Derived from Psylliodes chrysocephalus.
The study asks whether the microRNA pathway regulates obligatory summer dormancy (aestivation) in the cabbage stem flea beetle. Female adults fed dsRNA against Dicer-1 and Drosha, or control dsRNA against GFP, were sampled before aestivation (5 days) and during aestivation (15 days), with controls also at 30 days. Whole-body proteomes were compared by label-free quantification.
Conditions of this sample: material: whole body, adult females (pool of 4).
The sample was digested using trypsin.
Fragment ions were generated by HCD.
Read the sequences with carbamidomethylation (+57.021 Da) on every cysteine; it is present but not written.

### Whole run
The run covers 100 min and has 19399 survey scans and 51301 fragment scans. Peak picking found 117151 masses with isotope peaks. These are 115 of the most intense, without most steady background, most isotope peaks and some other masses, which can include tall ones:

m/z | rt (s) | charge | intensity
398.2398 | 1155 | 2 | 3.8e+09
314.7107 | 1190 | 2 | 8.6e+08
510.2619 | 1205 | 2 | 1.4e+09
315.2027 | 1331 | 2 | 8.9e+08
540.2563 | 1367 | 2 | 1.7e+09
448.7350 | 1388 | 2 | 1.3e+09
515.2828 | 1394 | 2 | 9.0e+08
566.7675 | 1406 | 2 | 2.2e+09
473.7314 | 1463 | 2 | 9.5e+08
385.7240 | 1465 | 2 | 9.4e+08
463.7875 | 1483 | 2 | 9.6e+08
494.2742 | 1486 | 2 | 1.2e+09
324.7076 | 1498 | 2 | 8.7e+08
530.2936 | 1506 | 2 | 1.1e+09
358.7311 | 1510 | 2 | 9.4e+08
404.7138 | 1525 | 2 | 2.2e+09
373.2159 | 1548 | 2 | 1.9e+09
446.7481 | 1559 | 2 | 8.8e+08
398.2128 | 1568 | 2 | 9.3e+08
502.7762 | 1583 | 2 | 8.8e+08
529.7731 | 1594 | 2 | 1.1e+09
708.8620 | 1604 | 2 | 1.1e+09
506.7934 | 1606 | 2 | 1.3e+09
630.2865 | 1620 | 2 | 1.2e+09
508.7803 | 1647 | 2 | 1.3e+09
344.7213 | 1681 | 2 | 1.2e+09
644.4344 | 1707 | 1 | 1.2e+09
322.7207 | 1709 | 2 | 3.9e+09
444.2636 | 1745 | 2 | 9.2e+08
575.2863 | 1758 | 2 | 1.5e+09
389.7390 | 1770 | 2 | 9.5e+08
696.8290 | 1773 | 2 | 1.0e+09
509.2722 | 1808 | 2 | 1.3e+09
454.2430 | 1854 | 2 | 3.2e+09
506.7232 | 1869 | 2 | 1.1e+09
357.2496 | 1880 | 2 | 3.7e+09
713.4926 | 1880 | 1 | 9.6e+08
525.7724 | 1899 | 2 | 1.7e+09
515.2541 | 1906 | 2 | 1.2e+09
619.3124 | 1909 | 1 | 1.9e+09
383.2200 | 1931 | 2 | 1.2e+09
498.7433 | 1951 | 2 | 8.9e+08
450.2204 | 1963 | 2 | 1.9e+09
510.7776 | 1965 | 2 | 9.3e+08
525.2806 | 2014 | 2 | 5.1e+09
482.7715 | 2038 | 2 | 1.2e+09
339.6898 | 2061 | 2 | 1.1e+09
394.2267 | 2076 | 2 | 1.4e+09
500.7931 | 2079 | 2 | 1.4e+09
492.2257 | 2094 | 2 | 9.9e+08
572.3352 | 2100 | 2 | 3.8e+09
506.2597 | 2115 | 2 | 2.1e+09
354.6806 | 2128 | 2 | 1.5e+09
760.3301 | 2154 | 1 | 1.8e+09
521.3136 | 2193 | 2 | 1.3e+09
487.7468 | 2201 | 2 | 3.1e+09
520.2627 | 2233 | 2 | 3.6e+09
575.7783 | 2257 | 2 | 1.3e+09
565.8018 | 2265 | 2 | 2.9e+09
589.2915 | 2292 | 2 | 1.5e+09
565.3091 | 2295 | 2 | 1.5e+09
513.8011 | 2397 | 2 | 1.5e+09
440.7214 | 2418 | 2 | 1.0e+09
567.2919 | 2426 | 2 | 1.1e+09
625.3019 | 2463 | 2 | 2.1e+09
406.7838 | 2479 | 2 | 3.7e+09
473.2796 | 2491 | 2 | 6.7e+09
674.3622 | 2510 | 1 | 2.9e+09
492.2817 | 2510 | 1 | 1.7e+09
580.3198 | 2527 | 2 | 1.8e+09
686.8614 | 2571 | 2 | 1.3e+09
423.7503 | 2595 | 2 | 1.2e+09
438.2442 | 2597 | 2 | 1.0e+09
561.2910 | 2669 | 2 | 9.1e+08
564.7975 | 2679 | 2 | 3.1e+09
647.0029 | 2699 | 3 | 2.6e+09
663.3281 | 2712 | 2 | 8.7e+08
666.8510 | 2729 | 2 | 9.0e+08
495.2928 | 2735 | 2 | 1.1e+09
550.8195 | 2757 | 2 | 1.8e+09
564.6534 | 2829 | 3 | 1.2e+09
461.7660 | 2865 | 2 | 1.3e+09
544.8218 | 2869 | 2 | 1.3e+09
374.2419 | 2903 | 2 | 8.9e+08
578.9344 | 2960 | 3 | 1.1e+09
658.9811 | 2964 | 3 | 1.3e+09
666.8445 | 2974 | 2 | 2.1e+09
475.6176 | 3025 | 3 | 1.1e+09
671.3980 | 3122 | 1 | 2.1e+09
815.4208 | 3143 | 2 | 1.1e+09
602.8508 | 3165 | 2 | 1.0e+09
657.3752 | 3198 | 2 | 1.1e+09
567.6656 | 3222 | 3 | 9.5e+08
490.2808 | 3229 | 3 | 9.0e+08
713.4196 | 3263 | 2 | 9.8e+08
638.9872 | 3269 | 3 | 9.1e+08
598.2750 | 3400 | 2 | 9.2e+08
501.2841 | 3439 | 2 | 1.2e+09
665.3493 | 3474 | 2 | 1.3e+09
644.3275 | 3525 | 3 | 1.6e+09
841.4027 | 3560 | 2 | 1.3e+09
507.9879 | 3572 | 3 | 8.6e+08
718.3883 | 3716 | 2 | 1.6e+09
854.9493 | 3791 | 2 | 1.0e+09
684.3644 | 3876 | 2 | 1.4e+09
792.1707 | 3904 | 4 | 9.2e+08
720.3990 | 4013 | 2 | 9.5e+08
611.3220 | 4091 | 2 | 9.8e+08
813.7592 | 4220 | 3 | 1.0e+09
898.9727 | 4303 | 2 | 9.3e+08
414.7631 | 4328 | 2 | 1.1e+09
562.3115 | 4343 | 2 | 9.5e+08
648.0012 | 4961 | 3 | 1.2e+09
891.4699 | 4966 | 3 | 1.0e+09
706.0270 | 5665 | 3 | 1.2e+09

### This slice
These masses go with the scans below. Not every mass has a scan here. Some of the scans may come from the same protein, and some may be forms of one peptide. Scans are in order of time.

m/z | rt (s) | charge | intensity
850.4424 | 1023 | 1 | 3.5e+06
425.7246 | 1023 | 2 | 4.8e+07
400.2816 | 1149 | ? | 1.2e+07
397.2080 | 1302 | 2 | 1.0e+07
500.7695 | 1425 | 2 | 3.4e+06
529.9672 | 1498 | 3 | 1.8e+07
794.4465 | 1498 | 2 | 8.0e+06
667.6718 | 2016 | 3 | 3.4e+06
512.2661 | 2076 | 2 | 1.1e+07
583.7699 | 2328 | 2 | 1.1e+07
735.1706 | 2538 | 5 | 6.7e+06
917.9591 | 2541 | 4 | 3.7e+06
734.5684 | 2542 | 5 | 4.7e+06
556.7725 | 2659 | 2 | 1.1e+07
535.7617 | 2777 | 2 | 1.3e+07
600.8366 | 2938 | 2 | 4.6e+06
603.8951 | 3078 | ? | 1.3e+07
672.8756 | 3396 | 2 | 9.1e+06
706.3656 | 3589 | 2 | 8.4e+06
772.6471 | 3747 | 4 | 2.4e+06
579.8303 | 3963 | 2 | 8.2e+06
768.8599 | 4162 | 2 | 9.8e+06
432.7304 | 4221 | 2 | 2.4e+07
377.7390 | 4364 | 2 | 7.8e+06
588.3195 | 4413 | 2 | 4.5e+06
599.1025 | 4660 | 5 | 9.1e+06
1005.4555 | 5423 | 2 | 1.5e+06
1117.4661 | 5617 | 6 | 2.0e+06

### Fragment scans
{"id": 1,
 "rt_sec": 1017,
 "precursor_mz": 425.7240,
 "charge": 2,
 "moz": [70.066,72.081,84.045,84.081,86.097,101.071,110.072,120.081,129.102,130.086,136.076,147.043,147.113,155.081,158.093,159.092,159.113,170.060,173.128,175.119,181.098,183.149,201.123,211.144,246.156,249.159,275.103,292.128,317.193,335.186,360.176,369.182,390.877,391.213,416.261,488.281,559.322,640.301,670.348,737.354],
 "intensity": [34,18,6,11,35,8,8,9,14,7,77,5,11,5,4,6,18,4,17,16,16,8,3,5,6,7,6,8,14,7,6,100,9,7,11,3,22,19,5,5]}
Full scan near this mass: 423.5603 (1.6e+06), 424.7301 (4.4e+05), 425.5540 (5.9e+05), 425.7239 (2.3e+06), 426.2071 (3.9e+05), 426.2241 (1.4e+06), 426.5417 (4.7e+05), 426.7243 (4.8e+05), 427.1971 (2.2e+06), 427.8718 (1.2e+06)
Candidate: YQAELAR - near certain
Source protein: Caprin-1 dimerization domain-containing protein (PSYICH_LOCUS4704, A0A9P0G6I3)
Peak annotations: 175.119 (y1), 246.156 (y2), 488.281 (y4), 559.322 (y5), 292.128 (b2), 158.093 (y1-17), 670.348 (y6-17), 335.186 (y6-18^2+), 275.103 (b2-17), 84.045 (imm. E-18), 86.097 (imm. L/I), 101.071 (imm. Q), 136.076 (imm. Y)

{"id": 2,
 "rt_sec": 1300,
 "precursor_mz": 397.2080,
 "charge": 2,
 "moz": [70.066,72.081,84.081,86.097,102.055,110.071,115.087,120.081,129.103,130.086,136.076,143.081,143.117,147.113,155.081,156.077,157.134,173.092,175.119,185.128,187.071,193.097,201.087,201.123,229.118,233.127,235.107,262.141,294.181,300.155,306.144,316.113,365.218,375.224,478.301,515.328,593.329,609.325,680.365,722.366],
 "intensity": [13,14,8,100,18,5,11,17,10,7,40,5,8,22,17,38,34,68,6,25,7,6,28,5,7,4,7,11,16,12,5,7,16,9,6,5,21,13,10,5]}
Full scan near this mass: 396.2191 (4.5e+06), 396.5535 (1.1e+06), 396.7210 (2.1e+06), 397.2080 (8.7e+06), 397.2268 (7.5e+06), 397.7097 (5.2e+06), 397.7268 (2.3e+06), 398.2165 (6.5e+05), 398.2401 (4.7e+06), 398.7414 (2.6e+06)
Candidate: AEDIAFK - near certain
Source protein: Ubiquitin carboxyl-terminal hydrolase (PSYICH_LOCUS13794, A0A9P0GJK8)
Peak annotations: 147.113 (y1), 294.181 (y2), 365.218 (y3), 478.301 (y4), 593.329 (y5), 722.366 (y6), 201.087 (b2), 316.113 (b3), 129.103 (y1-18), 130.086 (y1-17), 173.092 (a2), 157.134 (internal-IA-28), 185.128 (internal-IA), 201.123 (internal-DI-28), 229.118 (internal-DI), 300.155 (internal-DIA), 84.081 (imm. K-17), 86.097 (imm. L/I), 102.055 (imm. E), 120.081 (imm. F)

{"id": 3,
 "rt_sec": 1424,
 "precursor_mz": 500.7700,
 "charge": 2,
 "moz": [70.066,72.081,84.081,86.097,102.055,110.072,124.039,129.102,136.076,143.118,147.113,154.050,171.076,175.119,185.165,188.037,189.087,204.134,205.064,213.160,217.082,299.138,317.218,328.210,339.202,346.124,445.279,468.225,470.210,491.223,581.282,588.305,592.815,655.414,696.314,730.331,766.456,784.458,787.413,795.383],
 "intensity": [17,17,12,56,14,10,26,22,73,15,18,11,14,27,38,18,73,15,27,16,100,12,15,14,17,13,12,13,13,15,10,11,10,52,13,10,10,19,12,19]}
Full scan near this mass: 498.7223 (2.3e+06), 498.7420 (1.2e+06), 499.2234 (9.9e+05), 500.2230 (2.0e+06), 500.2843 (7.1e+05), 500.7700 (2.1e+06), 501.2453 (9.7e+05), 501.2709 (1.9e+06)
Candidate: SEEPIQLGK - near certain
Source protein: Caprin-1 dimerization domain-containing protein (PSYICH_LOCUS4704, A0A9P0G6I3)
Peak annotations: 147.113 (y1), 204.134 (y2), 317.218 (y3), 445.279 (y4), 655.414 (y6), 328.210 (y6^2+), 784.458 (y7), 217.082 (b2), 346.124 (b3), 129.102 (y1-18), 189.087 (a2), 339.202 (internal-PIQ), 70.066 (imm. P), 84.081 (imm. K-17), 86.097 (imm. L/I), 102.055 (imm. E)

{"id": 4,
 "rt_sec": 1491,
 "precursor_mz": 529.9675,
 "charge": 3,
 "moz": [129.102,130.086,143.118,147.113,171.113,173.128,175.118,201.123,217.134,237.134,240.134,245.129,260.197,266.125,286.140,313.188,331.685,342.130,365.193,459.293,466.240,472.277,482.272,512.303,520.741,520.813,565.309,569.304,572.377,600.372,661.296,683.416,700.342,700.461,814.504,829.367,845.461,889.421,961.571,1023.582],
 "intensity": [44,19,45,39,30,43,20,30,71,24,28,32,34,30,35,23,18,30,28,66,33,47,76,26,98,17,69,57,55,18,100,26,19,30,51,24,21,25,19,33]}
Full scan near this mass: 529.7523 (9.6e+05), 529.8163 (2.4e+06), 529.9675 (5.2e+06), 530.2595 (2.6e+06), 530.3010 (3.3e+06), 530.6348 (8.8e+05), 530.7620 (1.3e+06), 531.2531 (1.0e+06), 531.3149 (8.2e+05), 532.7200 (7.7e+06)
Candidate: VTVHQPPEQIAQIK - near certain
Source protein: Uncharacterized protein (PSYICH_LOCUS7376, A0A9P0GDR3)
Peak annotations: 147.113 (y1), 260.197 (y2), 459.293 (y4), 572.377 (y5), 1023.582 (y9), 201.123 (b2), 565.309 (b5), 331.685 (b6^2+), 129.102 (y1-18), 130.086 (y1-17), 683.416 (y6-17), 173.128 (a2), 313.188 (internal-QIA), 365.193 (internal-VHQ), 466.240 (internal-TVHQ)

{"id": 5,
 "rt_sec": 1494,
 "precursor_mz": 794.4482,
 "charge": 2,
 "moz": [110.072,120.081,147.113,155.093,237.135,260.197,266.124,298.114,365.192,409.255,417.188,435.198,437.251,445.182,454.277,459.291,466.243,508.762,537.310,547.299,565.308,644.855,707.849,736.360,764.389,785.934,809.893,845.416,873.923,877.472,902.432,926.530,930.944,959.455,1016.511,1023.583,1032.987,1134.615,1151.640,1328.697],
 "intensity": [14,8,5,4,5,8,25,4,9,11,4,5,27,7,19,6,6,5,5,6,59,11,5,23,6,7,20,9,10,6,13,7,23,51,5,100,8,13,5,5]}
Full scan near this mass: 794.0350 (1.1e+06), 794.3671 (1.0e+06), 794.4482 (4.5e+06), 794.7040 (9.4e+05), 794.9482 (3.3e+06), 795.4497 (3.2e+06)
The same neutral mass as scan 4, in a different charge state and at about the same time. Recurring here: scan 4's b5, y1, y2, y4 and y9.
Candidate: VTVHQPPEQIAQIK - near certain
Source protein: Uncharacterized protein (PSYICH_LOCUS7376, A0A9P0GDR3)
Peak annotations: 147.113 (y1), 260.197 (y2), 459.291 (y4), 926.530 (y8), 1023.583 (y9), 1151.640 (y10), 644.855 (y11^2+), 437.251 (b4), 565.308 (b5), 1016.511 (b9), 508.762 (b9^2+), 1328.697 (b12), 1134.615 (y10-17), 547.299 (b5-18), 409.255 (a4), 785.934 (precursor-17^2+), 237.135 (internal-VH), 266.124 (internal-HQ), 365.192 (internal-VHQ), 466.243 (internal-TVHQ), 110.072 (imm. H)

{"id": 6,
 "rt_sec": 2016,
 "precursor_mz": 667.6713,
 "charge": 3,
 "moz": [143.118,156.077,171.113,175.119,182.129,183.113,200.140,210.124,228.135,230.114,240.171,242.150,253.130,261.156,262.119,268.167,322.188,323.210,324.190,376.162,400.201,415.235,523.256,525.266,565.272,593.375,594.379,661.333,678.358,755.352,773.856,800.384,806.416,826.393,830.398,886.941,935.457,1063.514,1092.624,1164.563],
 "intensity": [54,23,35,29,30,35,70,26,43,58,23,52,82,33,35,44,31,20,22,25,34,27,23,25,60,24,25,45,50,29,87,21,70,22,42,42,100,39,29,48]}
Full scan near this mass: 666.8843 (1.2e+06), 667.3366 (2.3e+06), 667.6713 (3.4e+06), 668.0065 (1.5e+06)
Candidate: QVIIGTGDKDFATETYNK at M+1 - very likely
Source protein: Uncharacterized protein (PSYICH_LOCUS7376, A0A9P0GDR3)
Peak annotations: 261.156 (y2), 525.266 (y4), 755.352 (y6), 826.393 (y7), 773.856 (y14^2+), 830.398 (y15^2+), 886.941 (y16^2+), 228.135 (b2), 210.124 (b2-18), 323.210 (b3-18), 324.190 (b3-17), 200.140 (a2), 661.333 (precursor-18^3+)

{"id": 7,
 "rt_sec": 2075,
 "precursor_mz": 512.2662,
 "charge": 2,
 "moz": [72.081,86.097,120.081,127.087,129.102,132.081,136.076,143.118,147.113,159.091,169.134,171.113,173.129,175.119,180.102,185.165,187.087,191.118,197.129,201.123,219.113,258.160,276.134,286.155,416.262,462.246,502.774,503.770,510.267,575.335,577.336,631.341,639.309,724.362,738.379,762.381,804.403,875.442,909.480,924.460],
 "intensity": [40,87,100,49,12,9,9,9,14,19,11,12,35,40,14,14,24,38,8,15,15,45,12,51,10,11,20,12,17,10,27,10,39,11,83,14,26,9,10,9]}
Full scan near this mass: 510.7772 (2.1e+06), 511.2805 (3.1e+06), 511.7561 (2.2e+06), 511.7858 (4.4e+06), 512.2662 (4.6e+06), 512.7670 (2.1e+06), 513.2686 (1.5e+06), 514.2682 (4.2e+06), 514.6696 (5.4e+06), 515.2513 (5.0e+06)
Candidate: VWVESTFR - near certain
Source protein: 28S ribosomal protein S34, mitochondrial (PSYICH_LOCUS7485, A0A9P0CLR7)
Peak annotations: 175.119 (y1), 510.267 (y4), 639.309 (y5), 738.379 (y6), 924.460 (y7), 286.155 (b2), 258.160 (a2), 72.081 (imm. V), 120.081 (imm. F), 159.091 (imm. W)
Probably mixed in: FAGGDLGVMR, 2+, precursor 511.76. Ions: 219.113 (b2), 276.134 (b3), 462.246 (y4), 575.335 (y5), 804.403 (y8), 875.442 (y9)

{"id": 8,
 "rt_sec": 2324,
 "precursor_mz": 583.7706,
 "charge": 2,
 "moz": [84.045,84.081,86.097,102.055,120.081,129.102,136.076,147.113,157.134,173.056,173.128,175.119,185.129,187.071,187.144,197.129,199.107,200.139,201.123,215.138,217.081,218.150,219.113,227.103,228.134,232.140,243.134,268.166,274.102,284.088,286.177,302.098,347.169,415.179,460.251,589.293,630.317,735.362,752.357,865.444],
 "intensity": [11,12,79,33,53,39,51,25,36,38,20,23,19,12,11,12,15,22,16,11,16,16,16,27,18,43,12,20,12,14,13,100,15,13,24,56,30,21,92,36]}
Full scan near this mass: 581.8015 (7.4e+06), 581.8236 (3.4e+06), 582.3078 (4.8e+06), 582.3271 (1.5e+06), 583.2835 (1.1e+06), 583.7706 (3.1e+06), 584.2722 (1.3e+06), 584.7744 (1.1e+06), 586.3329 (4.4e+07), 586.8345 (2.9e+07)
Candidate: DGELYELDGR - near certain
Source protein: Ubiquitin carboxyl-terminal hydrolase (PSYICH_LOCUS13794, A0A9P0GJK8)
Peak annotations: 175.119 (y1), 232.140 (y2), 347.169 (y3), 460.251 (y4), 589.293 (y5), 752.357 (y6), 865.444 (y7), 173.056 (b2), 302.098 (b3), 415.179 (b4), 284.088 (b3-18), 274.102 (a3), 187.071 (internal-GE), 215.138 (internal-EL-28), 243.134 (internal-EL), 84.045 (imm. E-18), 86.097 (imm. L/I), 102.055 (imm. E), 136.076 (imm. Y)

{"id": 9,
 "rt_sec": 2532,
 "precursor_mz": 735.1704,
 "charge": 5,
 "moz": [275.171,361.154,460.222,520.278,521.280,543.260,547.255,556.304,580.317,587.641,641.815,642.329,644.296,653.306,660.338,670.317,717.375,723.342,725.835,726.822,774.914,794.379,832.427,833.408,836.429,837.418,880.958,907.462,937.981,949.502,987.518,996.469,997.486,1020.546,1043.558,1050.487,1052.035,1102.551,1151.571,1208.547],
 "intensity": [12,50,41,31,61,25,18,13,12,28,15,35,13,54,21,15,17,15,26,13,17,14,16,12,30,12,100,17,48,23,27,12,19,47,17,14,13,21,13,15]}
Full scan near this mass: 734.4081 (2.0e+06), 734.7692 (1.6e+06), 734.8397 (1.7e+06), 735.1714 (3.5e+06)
Candidate: IINTHQELAMEGQTEVNPDEQVNHHFVALVQK at M+3 - very likely
Source protein: Ubiquitin carboxyl-terminal hydrolase (PSYICH_LOCUS13794, A0A9P0GJK8)
Peak annotations: 275.171 (y2), 774.914 (y13^2+), 832.427 (y14^2+), 880.958 (y15^2+), 587.641 (y15^3+), 937.981 (y16^2+), 987.518 (y17^2+), 1052.035 (y18^2+), 1102.551 (y19^2+), 836.429 (b7), 949.502 (b8), 1020.546 (b9), 1151.571 (b10)

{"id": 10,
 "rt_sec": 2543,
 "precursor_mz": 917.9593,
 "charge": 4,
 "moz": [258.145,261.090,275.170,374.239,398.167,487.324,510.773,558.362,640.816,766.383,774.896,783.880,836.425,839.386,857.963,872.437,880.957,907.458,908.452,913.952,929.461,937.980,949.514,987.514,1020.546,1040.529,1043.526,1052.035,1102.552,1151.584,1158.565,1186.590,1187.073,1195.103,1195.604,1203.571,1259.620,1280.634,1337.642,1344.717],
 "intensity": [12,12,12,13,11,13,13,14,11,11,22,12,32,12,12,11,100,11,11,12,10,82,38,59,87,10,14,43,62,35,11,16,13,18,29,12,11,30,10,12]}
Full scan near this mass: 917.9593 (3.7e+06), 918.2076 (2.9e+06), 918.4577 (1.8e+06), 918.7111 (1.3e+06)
Candidate: IINTHQELAMEGQTEVNPDEQVNHHFVALVQK - very likely
Source protein: Ubiquitin carboxyl-terminal hydrolase (PSYICH_LOCUS13794, A0A9P0GJK8)
Peak annotations: 275.170 (y2), 374.239 (y3), 487.324 (y4), 558.362 (y5), 880.957 (y15^2+), 937.980 (y16^2+), 987.514 (y17^2+), 1052.035 (y18^2+), 1102.552 (y19^2+), 1195.103 (y21^2+), 1259.620 (y22^2+), 836.425 (b7), 949.514 (b8), 1020.546 (b9), 510.773 (b9^2+), 1151.584 (b10), 1280.634 (b11), 640.816 (b11^2+), 1337.642 (b12), 783.880 (b14^2+), 258.145 (y2-17), 872.437 (y15-17^2+), 929.461 (y16-17^2+), 1043.526 (y18-17^2+), 1186.590 (y21-17^2+), 839.386 (b15-18^2+), 261.090 (internal-ME), 1195.604 (y21^2+ M+1)

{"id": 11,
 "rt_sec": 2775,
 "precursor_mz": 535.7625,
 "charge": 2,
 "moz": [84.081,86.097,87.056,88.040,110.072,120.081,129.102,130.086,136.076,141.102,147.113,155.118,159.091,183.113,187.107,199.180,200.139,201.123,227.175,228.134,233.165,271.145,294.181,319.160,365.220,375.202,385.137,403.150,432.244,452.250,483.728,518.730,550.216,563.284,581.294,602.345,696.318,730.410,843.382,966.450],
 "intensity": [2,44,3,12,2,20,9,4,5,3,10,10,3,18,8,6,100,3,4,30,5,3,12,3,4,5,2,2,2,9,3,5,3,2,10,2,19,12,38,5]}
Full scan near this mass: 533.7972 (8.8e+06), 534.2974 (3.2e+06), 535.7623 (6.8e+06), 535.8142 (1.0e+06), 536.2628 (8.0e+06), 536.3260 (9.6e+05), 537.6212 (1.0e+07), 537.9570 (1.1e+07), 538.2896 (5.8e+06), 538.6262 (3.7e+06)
Candidate: NLFDESAFK - near certain
Source protein: Glyoxylate reductase/hydroxypyruvate reductase (PSYICH_LOCUS15204, A0A9P0DAR6)
Peak annotations: 147.113 (y1), 294.181 (y2), 365.220 (y3), 452.250 (y4), 581.294 (y5), 696.318 (y6), 843.382 (y7), 228.134 (b2), 375.202 (b3), 129.102 (y1-18), 130.086 (y1-17), 563.284 (y5-18), 87.056 (a1), 200.139 (a2), 84.081 (imm. K-17), 86.097 (imm. L/I), 88.040 (imm. D), 120.081 (imm. F)

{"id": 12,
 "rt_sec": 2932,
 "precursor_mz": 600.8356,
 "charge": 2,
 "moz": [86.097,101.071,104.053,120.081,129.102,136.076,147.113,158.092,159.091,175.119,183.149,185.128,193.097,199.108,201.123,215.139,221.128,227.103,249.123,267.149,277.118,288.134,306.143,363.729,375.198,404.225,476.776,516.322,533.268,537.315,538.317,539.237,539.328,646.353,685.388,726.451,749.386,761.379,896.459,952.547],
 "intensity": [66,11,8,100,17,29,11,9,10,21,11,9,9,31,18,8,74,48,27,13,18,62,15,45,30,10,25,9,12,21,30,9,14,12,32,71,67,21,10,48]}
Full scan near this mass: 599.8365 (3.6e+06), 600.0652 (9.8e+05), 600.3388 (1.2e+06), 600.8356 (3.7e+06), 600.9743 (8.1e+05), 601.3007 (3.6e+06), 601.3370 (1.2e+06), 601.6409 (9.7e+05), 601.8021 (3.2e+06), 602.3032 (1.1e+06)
Candidate: TFPEPIVIER - very likely
Source protein: 28S ribosomal protein S34, mitochondrial (PSYICH_LOCUS7485, A0A9P0CLR7)
Peak annotations: 175.119 (y1), 726.451 (y6), 363.729 (y6^2+), 952.547 (y8), 476.776 (y8^2+), 249.123 (b2), 158.092 (y1-17), 221.128 (a2), 199.108 (internal-PE-28), 227.103 (internal-PE), 86.097 (imm. L/I), 120.081 (imm. F)

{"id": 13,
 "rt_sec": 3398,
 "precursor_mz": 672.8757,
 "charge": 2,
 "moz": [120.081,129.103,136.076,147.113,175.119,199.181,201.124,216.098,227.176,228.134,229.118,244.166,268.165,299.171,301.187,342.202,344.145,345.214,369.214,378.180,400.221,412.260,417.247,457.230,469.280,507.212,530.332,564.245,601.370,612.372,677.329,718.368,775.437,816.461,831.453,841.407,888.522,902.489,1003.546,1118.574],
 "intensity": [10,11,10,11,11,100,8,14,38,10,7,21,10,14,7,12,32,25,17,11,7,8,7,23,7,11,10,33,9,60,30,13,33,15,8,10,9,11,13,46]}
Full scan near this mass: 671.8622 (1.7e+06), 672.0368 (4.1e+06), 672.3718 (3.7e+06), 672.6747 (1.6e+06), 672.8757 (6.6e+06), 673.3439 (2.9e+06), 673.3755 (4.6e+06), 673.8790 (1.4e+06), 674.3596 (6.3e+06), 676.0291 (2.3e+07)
Candidate: LLDDLYPAVTPK - near certain
Source protein: Caprin-1 dimerization domain-containing protein (PSYICH_LOCUS4704, A0A9P0G6I3)
Peak annotations: 147.113 (y1), 244.166 (y2), 345.214 (y3), 612.372 (y6), 775.437 (y7), 888.522 (y8), 1003.546 (y9), 1118.574 (y10), 227.176 (b2), 342.202 (b3), 457.230 (b4), 129.103 (y1-18), 199.181 (a2), 201.124 (internal-VT), 229.118 (internal-LD), 268.165 (internal-PAV), 344.145 (internal-LDD), 369.214 (internal-PAVT), 507.212 (internal-DDLY), 136.076 (imm. Y)

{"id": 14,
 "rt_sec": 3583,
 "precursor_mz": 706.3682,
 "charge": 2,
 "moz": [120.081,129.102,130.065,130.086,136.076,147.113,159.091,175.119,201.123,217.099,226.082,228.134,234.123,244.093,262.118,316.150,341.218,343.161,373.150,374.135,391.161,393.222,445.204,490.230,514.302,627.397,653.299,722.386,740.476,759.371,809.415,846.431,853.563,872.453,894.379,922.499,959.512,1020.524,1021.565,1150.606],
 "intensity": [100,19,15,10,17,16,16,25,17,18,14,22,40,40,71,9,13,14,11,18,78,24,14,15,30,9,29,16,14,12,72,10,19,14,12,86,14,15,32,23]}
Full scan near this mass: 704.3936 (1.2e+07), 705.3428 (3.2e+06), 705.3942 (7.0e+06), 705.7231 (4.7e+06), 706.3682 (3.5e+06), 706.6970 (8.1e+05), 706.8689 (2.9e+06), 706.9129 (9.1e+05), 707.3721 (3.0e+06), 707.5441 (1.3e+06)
Candidate: FNEVISTLDFAR - near certain
Source protein: Caprin-1 dimerization domain-containing protein (PSYICH_LOCUS4704, A0A9P0G6I3)
Peak annotations: 175.119 (y1), 393.222 (y3), 722.386 (y6), 809.415 (y7), 922.499 (y8), 1021.565 (y9), 1150.606 (y10), 262.118 (b2), 391.161 (b3), 490.230 (b4), 373.150 (b3-18), 374.135 (b3-17), 234.123 (a2), 201.123 (internal-IS), 226.082 (internal-NE-18), 244.093 (internal-NE), 343.161 (internal-NEV), 120.081 (imm. F)

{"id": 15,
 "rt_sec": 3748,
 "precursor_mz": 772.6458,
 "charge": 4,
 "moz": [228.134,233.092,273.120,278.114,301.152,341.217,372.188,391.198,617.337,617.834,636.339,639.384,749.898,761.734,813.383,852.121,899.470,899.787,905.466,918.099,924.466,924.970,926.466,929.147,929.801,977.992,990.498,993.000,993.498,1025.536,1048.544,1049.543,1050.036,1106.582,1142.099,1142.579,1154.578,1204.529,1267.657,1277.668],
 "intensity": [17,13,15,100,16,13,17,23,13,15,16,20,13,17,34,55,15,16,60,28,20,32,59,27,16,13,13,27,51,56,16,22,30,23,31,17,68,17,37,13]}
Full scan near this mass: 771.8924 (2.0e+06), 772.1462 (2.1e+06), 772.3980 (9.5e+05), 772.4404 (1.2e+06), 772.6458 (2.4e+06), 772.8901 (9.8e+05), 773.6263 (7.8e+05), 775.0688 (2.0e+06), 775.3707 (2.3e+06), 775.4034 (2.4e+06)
Candidate: VSNACGTIALIHSIANNDDRINLAEGAFK at M+3 - long shot; alternatively VSNACGTIALIHSIANN(+0.98)DDRINLAEGAFK at M+2 - long shot; alternatively VSNACGTIALIHSIAN(+0.98)NDDRINLAEGAFK at M+2 - long shot; alternatively VSNACGTIALIHSIANNDDRIN(+0.98)LAEGAFK at M+2 - long shot
Source protein: Ubiquitin carboxyl-terminal hydrolase (PSYICH_LOCUS13794, A0A9P0GJK8)
Peak annotations under the best match: 617.337 (y11^2+), 924.466 (y17^2+), 993.000 (y18^2+), 1049.543 (y19^2+), 301.152 (b3), 372.188 (b4), 926.466 (b18^2+), 1267.657 (b24^2+), 617.834 (y11^2+ M+1), 924.970 (y17^2+ M+1), 993.498 (y18^2+ M+1), 1050.036 (y19^2+ M+1)

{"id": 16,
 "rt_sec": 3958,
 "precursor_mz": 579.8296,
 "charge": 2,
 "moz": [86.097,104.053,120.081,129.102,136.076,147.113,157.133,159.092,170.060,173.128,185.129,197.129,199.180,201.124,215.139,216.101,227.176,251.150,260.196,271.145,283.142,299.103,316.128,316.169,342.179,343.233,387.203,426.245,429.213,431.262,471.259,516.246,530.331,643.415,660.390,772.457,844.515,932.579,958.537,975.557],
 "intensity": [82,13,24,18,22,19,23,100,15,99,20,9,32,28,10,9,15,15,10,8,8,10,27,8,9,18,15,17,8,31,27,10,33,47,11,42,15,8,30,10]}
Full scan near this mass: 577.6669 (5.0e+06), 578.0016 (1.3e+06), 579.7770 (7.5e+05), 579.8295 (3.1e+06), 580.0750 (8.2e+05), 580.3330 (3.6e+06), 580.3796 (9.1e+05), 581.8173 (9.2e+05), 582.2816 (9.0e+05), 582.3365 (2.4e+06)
Candidate: SLWEIVGNLK - near certain
Source protein: 28S ribosomal protein S34, mitochondrial (PSYICH_LOCUS7485, A0A9P0CLR7)
Peak annotations: 147.113 (y1), 260.196 (y2), 431.262 (y4), 530.331 (y5), 643.415 (y6), 772.457 (y7), 958.537 (y8), 201.124 (b2), 387.203 (b3), 516.246 (b4), 129.102 (y1-18), 471.259 (y8-17^2+), 173.128 (a2), 316.128 (internal-WE), 429.213 (internal-LWE), 86.097 (imm. L/I), 159.092 (imm. W)
Probably mixed in: ALMALVTEALK, 2+, precursor 580.34. Ions: 185.129 (b2), 316.169 (b3), 660.390 (y6), 844.515 (y8), 975.557 (y9)

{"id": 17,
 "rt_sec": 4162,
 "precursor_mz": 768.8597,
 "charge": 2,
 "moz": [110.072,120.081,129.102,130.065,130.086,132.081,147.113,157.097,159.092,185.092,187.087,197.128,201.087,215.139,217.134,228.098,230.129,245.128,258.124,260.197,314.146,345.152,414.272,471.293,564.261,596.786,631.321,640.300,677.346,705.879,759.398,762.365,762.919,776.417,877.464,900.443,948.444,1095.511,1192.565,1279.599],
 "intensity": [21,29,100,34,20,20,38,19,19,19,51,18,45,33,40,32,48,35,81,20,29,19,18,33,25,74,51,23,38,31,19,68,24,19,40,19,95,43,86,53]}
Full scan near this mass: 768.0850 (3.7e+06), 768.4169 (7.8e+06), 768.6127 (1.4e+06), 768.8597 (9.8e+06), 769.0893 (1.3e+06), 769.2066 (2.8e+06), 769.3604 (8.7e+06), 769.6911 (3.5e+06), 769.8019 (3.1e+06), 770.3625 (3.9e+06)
Candidate: AWSPFWMCGPGLK - near certain
Source protein: Glyoxylate reductase/hydroxypyruvate reductase (PSYICH_LOCUS15204, A0A9P0DAR6)
Peak annotations: 147.113 (y1), 260.197 (y2), 414.272 (y4), 471.293 (y5), 631.321 (y6), 762.365 (y7), 948.444 (y8), 1095.511 (y9), 1192.565 (y10), 596.786 (y10^2+), 1279.599 (y11), 640.300 (y11^2+), 258.124 (b2), 345.152 (b3), 129.102 (y1-18), 130.086 (y1-17), 230.129 (a2), 157.097 (internal-SP-28), 185.092 (internal-SP), 217.134 (internal-PF-28), 245.128 (internal-PF), 120.081 (imm. F), 159.092 (imm. W)

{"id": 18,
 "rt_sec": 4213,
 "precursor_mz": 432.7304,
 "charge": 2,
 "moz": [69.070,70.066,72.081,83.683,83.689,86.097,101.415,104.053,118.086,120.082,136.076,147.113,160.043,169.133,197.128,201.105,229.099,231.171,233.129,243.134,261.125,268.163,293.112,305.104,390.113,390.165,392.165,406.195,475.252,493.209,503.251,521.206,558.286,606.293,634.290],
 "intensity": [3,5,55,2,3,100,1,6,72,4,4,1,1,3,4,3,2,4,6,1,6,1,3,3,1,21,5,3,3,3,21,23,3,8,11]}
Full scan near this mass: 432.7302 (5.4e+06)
Candidate: MPYELIV - very likely
Source protein: Glyoxylate reductase/hydroxypyruvate reductase (PSYICH_LOCUS15204, A0A9P0DAR6)
Peak annotations: 118.086 (y1), 231.171 (y2), 229.099 (b2), 392.165 (b3), 521.206 (b4), 634.290 (b5), 201.105 (a2), 493.209 (a4), 606.293 (a5), 233.129 (internal-PY-28), 243.134 (internal-EL), 261.125 (internal-PY), 293.112 (internal-YE), 390.165 (internal-PYE), 406.195 (internal-YEL), 503.251 (internal-PYEL), 70.066 (imm. P), 72.081 (imm. V), 86.097 (imm. L/I), 104.053 (imm. M), 136.076 (imm. Y)

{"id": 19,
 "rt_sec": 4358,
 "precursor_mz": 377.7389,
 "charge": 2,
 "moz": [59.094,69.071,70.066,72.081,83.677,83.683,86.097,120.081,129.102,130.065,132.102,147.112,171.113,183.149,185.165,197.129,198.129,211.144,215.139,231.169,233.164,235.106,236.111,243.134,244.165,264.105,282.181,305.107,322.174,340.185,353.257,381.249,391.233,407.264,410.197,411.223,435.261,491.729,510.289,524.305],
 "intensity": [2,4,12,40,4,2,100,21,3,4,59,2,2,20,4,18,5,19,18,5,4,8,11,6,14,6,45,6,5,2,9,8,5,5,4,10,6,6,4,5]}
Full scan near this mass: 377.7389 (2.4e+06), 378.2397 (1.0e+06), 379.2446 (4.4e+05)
Candidate: EIPIAVI - long shot
Source protein: a variant or close relative of Uncharacterized protein (PSYICH_LOCUS7376, A0A9P0GDR3), if the peptide is right
Peak annotations: 132.102 (y1), 231.169 (y2), 243.134 (b2), 340.185 (b3), 524.305 (b5), 322.174 (b3-18), 435.261 (b4-18), 215.139 (a2), 171.113 (internal-AV), 183.149 (internal-IP-28), 211.144 (internal-IP), 282.181 (internal-PIA), 381.249 (internal-PIAV), 70.066 (imm. P), 72.081 (imm. V), 86.097 (imm. L/I)

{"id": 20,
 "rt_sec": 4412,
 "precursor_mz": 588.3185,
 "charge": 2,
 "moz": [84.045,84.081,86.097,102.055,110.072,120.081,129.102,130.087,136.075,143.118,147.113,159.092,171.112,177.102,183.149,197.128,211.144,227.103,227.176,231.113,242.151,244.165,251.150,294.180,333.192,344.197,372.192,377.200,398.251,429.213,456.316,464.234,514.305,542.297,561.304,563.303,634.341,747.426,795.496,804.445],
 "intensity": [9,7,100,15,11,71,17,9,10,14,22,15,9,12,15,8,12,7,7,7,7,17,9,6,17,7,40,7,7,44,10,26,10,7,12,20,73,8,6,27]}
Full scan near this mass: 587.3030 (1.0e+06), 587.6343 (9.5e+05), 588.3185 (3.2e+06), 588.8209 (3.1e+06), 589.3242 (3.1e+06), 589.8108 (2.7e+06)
Candidate: (-17.03)-QFLGIAVSTEK - near certain
Source protein: Caprin-1 dimerization domain-containing protein (PSYICH_LOCUS4704, A0A9P0G6I3)
Peak annotations: 147.113 (y1), 377.200 (y3), 464.234 (y4), 563.303 (y5), 634.341 (y6), 747.426 (y7), 804.445 (y8), 372.192 (b3), 429.213 (b4), 542.297 (b5), 129.102 (y1-18), 130.087 (y1-17), 84.045 (a1), 231.113 (a2), 344.197 (a3), 514.305 (a5), 143.118 (internal-LG-28), 171.112 (internal-LG), 242.151 (internal-GIA), 84.081 (imm. K-17), 86.097 (imm. L/I), 102.055 (imm. E), 120.081 (imm. F)

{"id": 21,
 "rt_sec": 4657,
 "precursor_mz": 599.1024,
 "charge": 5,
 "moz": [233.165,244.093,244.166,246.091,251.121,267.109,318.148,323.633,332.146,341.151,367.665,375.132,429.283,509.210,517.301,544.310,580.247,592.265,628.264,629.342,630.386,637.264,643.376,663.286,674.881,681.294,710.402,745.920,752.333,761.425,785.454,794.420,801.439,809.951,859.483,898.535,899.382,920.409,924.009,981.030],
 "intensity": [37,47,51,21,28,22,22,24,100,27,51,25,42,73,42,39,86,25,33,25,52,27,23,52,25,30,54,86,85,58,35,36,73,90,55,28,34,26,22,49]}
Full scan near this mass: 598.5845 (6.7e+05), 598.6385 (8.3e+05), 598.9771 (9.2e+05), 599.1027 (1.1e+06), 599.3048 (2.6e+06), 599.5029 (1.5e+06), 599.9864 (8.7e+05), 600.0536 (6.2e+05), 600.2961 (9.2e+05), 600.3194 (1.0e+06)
Candidate: HEAGNATAFMNEVQAAAEHLLAAVDGKPK at M+1 - near certain
Source protein: Caprin-1 dimerization domain-containing protein (PSYICH_LOCUS4704, A0A9P0G6I3)
Peak annotations: 244.166 (y2), 429.283 (y4), 544.310 (y5), 643.376 (y6), 785.454 (y8), 898.535 (y9), 674.881 (y13^2+), 710.402 (y14^2+), 745.920 (y15^2+), 809.951 (y16^2+), 859.483 (y17^2+), 924.009 (y18^2+), 981.030 (y19^2+), 267.109 (b2), 509.210 (b5), 580.247 (b6), 681.294 (b7), 341.151 (b7^2+), 752.333 (b8), 637.264 (b12^2+), 801.439 (y16-17^2+), 663.286 (b7-18), 332.146 (b7-18^2+), 367.665 (b8-18^2+), 628.264 (b12-18^2+), 244.093 (internal-NE), 246.091 (internal-MN), 375.132 (internal-MNE)

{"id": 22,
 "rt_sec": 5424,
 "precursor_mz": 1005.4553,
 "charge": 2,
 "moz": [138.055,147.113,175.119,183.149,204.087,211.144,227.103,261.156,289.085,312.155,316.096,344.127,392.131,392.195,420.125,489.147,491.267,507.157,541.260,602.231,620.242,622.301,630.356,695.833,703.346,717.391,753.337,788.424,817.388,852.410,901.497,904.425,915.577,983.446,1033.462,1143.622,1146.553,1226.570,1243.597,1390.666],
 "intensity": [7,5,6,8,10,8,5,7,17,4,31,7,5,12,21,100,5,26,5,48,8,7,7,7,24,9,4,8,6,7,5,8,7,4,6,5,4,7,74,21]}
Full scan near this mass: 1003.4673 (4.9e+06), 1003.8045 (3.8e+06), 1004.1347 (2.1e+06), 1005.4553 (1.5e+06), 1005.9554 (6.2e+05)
Candidate: (+42.01)-MDMSLFPLESNPDVMNK - near certain
Source protein: Ubiquitin carboxyl-terminal hydrolase (PSYICH_LOCUS13794, A0A9P0GJK8)
Peak annotations: 147.113 (y1), 261.156 (y2), 392.195 (y3), 491.267 (y4), 703.346 (y6), 817.388 (y7), 904.425 (y8), 1033.462 (y9), 1146.553 (y10), 1243.597 (y11), 622.301 (y11^2+), 1390.666 (y12), 695.833 (y12^2+), 289.085 (b2), 420.125 (b3), 507.157 (b4), 620.242 (b5), 1226.570 (y11-17), 852.410 (y15-18^2+), 489.147 (b4-18), 602.231 (b5-18), 392.131 (a3), 183.149 (internal-PL-28), 211.144 (internal-PL), 312.155 (internal-PDV), 541.260 (internal-PLESN)

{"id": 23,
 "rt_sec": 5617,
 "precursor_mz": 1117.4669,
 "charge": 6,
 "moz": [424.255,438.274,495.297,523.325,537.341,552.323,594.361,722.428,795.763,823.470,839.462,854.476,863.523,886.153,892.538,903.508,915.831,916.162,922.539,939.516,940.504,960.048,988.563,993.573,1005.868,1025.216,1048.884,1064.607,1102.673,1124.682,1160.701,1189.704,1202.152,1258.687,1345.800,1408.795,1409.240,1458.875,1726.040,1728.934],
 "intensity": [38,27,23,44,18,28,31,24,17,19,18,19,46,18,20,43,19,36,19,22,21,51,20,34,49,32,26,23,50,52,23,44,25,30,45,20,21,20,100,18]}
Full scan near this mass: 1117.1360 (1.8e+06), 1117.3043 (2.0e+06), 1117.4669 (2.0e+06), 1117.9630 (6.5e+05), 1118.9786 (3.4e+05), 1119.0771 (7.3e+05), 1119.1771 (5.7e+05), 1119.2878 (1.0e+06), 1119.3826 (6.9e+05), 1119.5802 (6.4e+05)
Candidate: not identified

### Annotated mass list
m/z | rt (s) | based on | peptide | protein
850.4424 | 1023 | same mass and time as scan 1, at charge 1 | YQAELAR | Caprin-1 dimerization domain-containing protein (A0A9P0G6I3)
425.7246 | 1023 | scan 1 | YQAELAR | Caprin-1 dimerization domain-containing protein (A0A9P0G6I3)
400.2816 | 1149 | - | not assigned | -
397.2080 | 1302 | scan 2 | AEDIAFK | Ubiquitin carboxyl-terminal hydrolase (A0A9P0GJK8)
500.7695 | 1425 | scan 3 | SEEPIQLGK | Caprin-1 dimerization domain-containing protein (A0A9P0G6I3)
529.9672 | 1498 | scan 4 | VTVHQPPEQIAQIK | Uncharacterized protein (A0A9P0GDR3)
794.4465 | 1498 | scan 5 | VTVHQPPEQIAQIK | Uncharacterized protein (A0A9P0GDR3)
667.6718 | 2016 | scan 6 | QVIIGTGDKDFATETYNK at M+1 | Uncharacterized protein (A0A9P0GDR3)
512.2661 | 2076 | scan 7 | VWVESTFR | 28S ribosomal protein S34, mitochondrial (A0A9P0CLR7)
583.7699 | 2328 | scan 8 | DGELYELDGR | Ubiquitin carboxyl-terminal hydrolase (A0A9P0GJK8)
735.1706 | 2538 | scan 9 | IINTHQELAMEGQTEVNPDEQVNHHFVALVQK at M+3 | Ubiquitin carboxyl-terminal hydrolase (A0A9P0GJK8)
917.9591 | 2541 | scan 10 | IINTHQELAMEGQTEVNPDEQVNHHFVALVQK | Ubiquitin carboxyl-terminal hydrolase (A0A9P0GJK8)
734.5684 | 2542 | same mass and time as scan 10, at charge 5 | IINTHQELAMEGQTEVNPDEQVNHHFVALVQK | Ubiquitin carboxyl-terminal hydrolase (A0A9P0GJK8)
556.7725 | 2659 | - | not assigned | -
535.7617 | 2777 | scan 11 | NLFDESAFK | Glyoxylate reductase/hydroxypyruvate reductase (A0A9P0DAR6)
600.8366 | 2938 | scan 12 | TFPEPIVIER | 28S ribosomal protein S34, mitochondrial (A0A9P0CLR7)
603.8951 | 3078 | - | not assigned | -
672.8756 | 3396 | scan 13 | LLDDLYPAVTPK | Caprin-1 dimerization domain-containing protein (A0A9P0G6I3)
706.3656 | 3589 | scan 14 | FNEVISTLDFAR | Caprin-1 dimerization domain-containing protein (A0A9P0G6I3)
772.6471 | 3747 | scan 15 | VSNACGTIALIHSIANNDDRINLAEGAFK at M+3 (uncertain) | Ubiquitin carboxyl-terminal hydrolase (A0A9P0GJK8)
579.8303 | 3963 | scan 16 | SLWEIVGNLK | 28S ribosomal protein S34, mitochondrial (A0A9P0CLR7)
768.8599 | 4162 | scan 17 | AWSPFWMCGPGLK | Glyoxylate reductase/hydroxypyruvate reductase (A0A9P0DAR6)
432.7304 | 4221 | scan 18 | MPYELIV | Glyoxylate reductase/hydroxypyruvate reductase (A0A9P0DAR6)
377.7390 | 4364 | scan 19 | EIPIAVI (only a guess) | a variant or close relative of Uncharacterized protein (A0A9P0GDR3), if the peptide is right
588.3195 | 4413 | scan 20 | (-17.03)-QFLGIAVSTEK | Caprin-1 dimerization domain-containing protein (A0A9P0G6I3)
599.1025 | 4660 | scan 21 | HEAGNATAFMNEVQAAAEHLLAAVDGKPK at M+1 | Caprin-1 dimerization domain-containing protein (A0A9P0G6I3)
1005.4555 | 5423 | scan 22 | (+42.01)-MDMSLFPLESNPDVMNK | Ubiquitin carboxyl-terminal hydrolase (A0A9P0GJK8)
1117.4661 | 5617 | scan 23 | not assigned | -

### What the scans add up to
- Scans 1, 3, 13, 14, 20 and 21: 6 peptides of Caprin-1 dimerization domain-containing protein (PSYICH_LOCUS4704, A0A9P0G6I3). These scans cover residues 74-85, 90-100, 114-120, 160-200 and 427-435 of its 484 residues.
- Scans 2, 8, 9, 10, 15 and 22: 5 peptides of Ubiquitin carboxyl-terminal hydrolase (PSYICH_LOCUS13794, A0A9P0GJK8). These scans cover residues 1-17, 90-118 and 139-187 of its 233 residues.
- Scans 4, 5 and 6: 2 peptides of Uncharacterized protein (PSYICH_LOCUS7376, A0A9P0GDR3). These scans cover residues 125-138 and 196-213 of its 341 residues. Scan 19 may belong here too.
- Scans 7, 12 and 16: 3 peptides of 28S ribosomal protein S34, mitochondrial (PSYICH_LOCUS7485, A0A9P0CLR7). These scans cover residues 16-25, 71-78 and 81-90 of its 194 residues.
- Scans 11, 17 and 18: 3 peptides of Glyoxylate reductase/hydroxypyruvate reductase (PSYICH_LOCUS15204, A0A9P0DAR6). These scans cover residues 168-180, 252-260 and 350-356 of its 356 residues.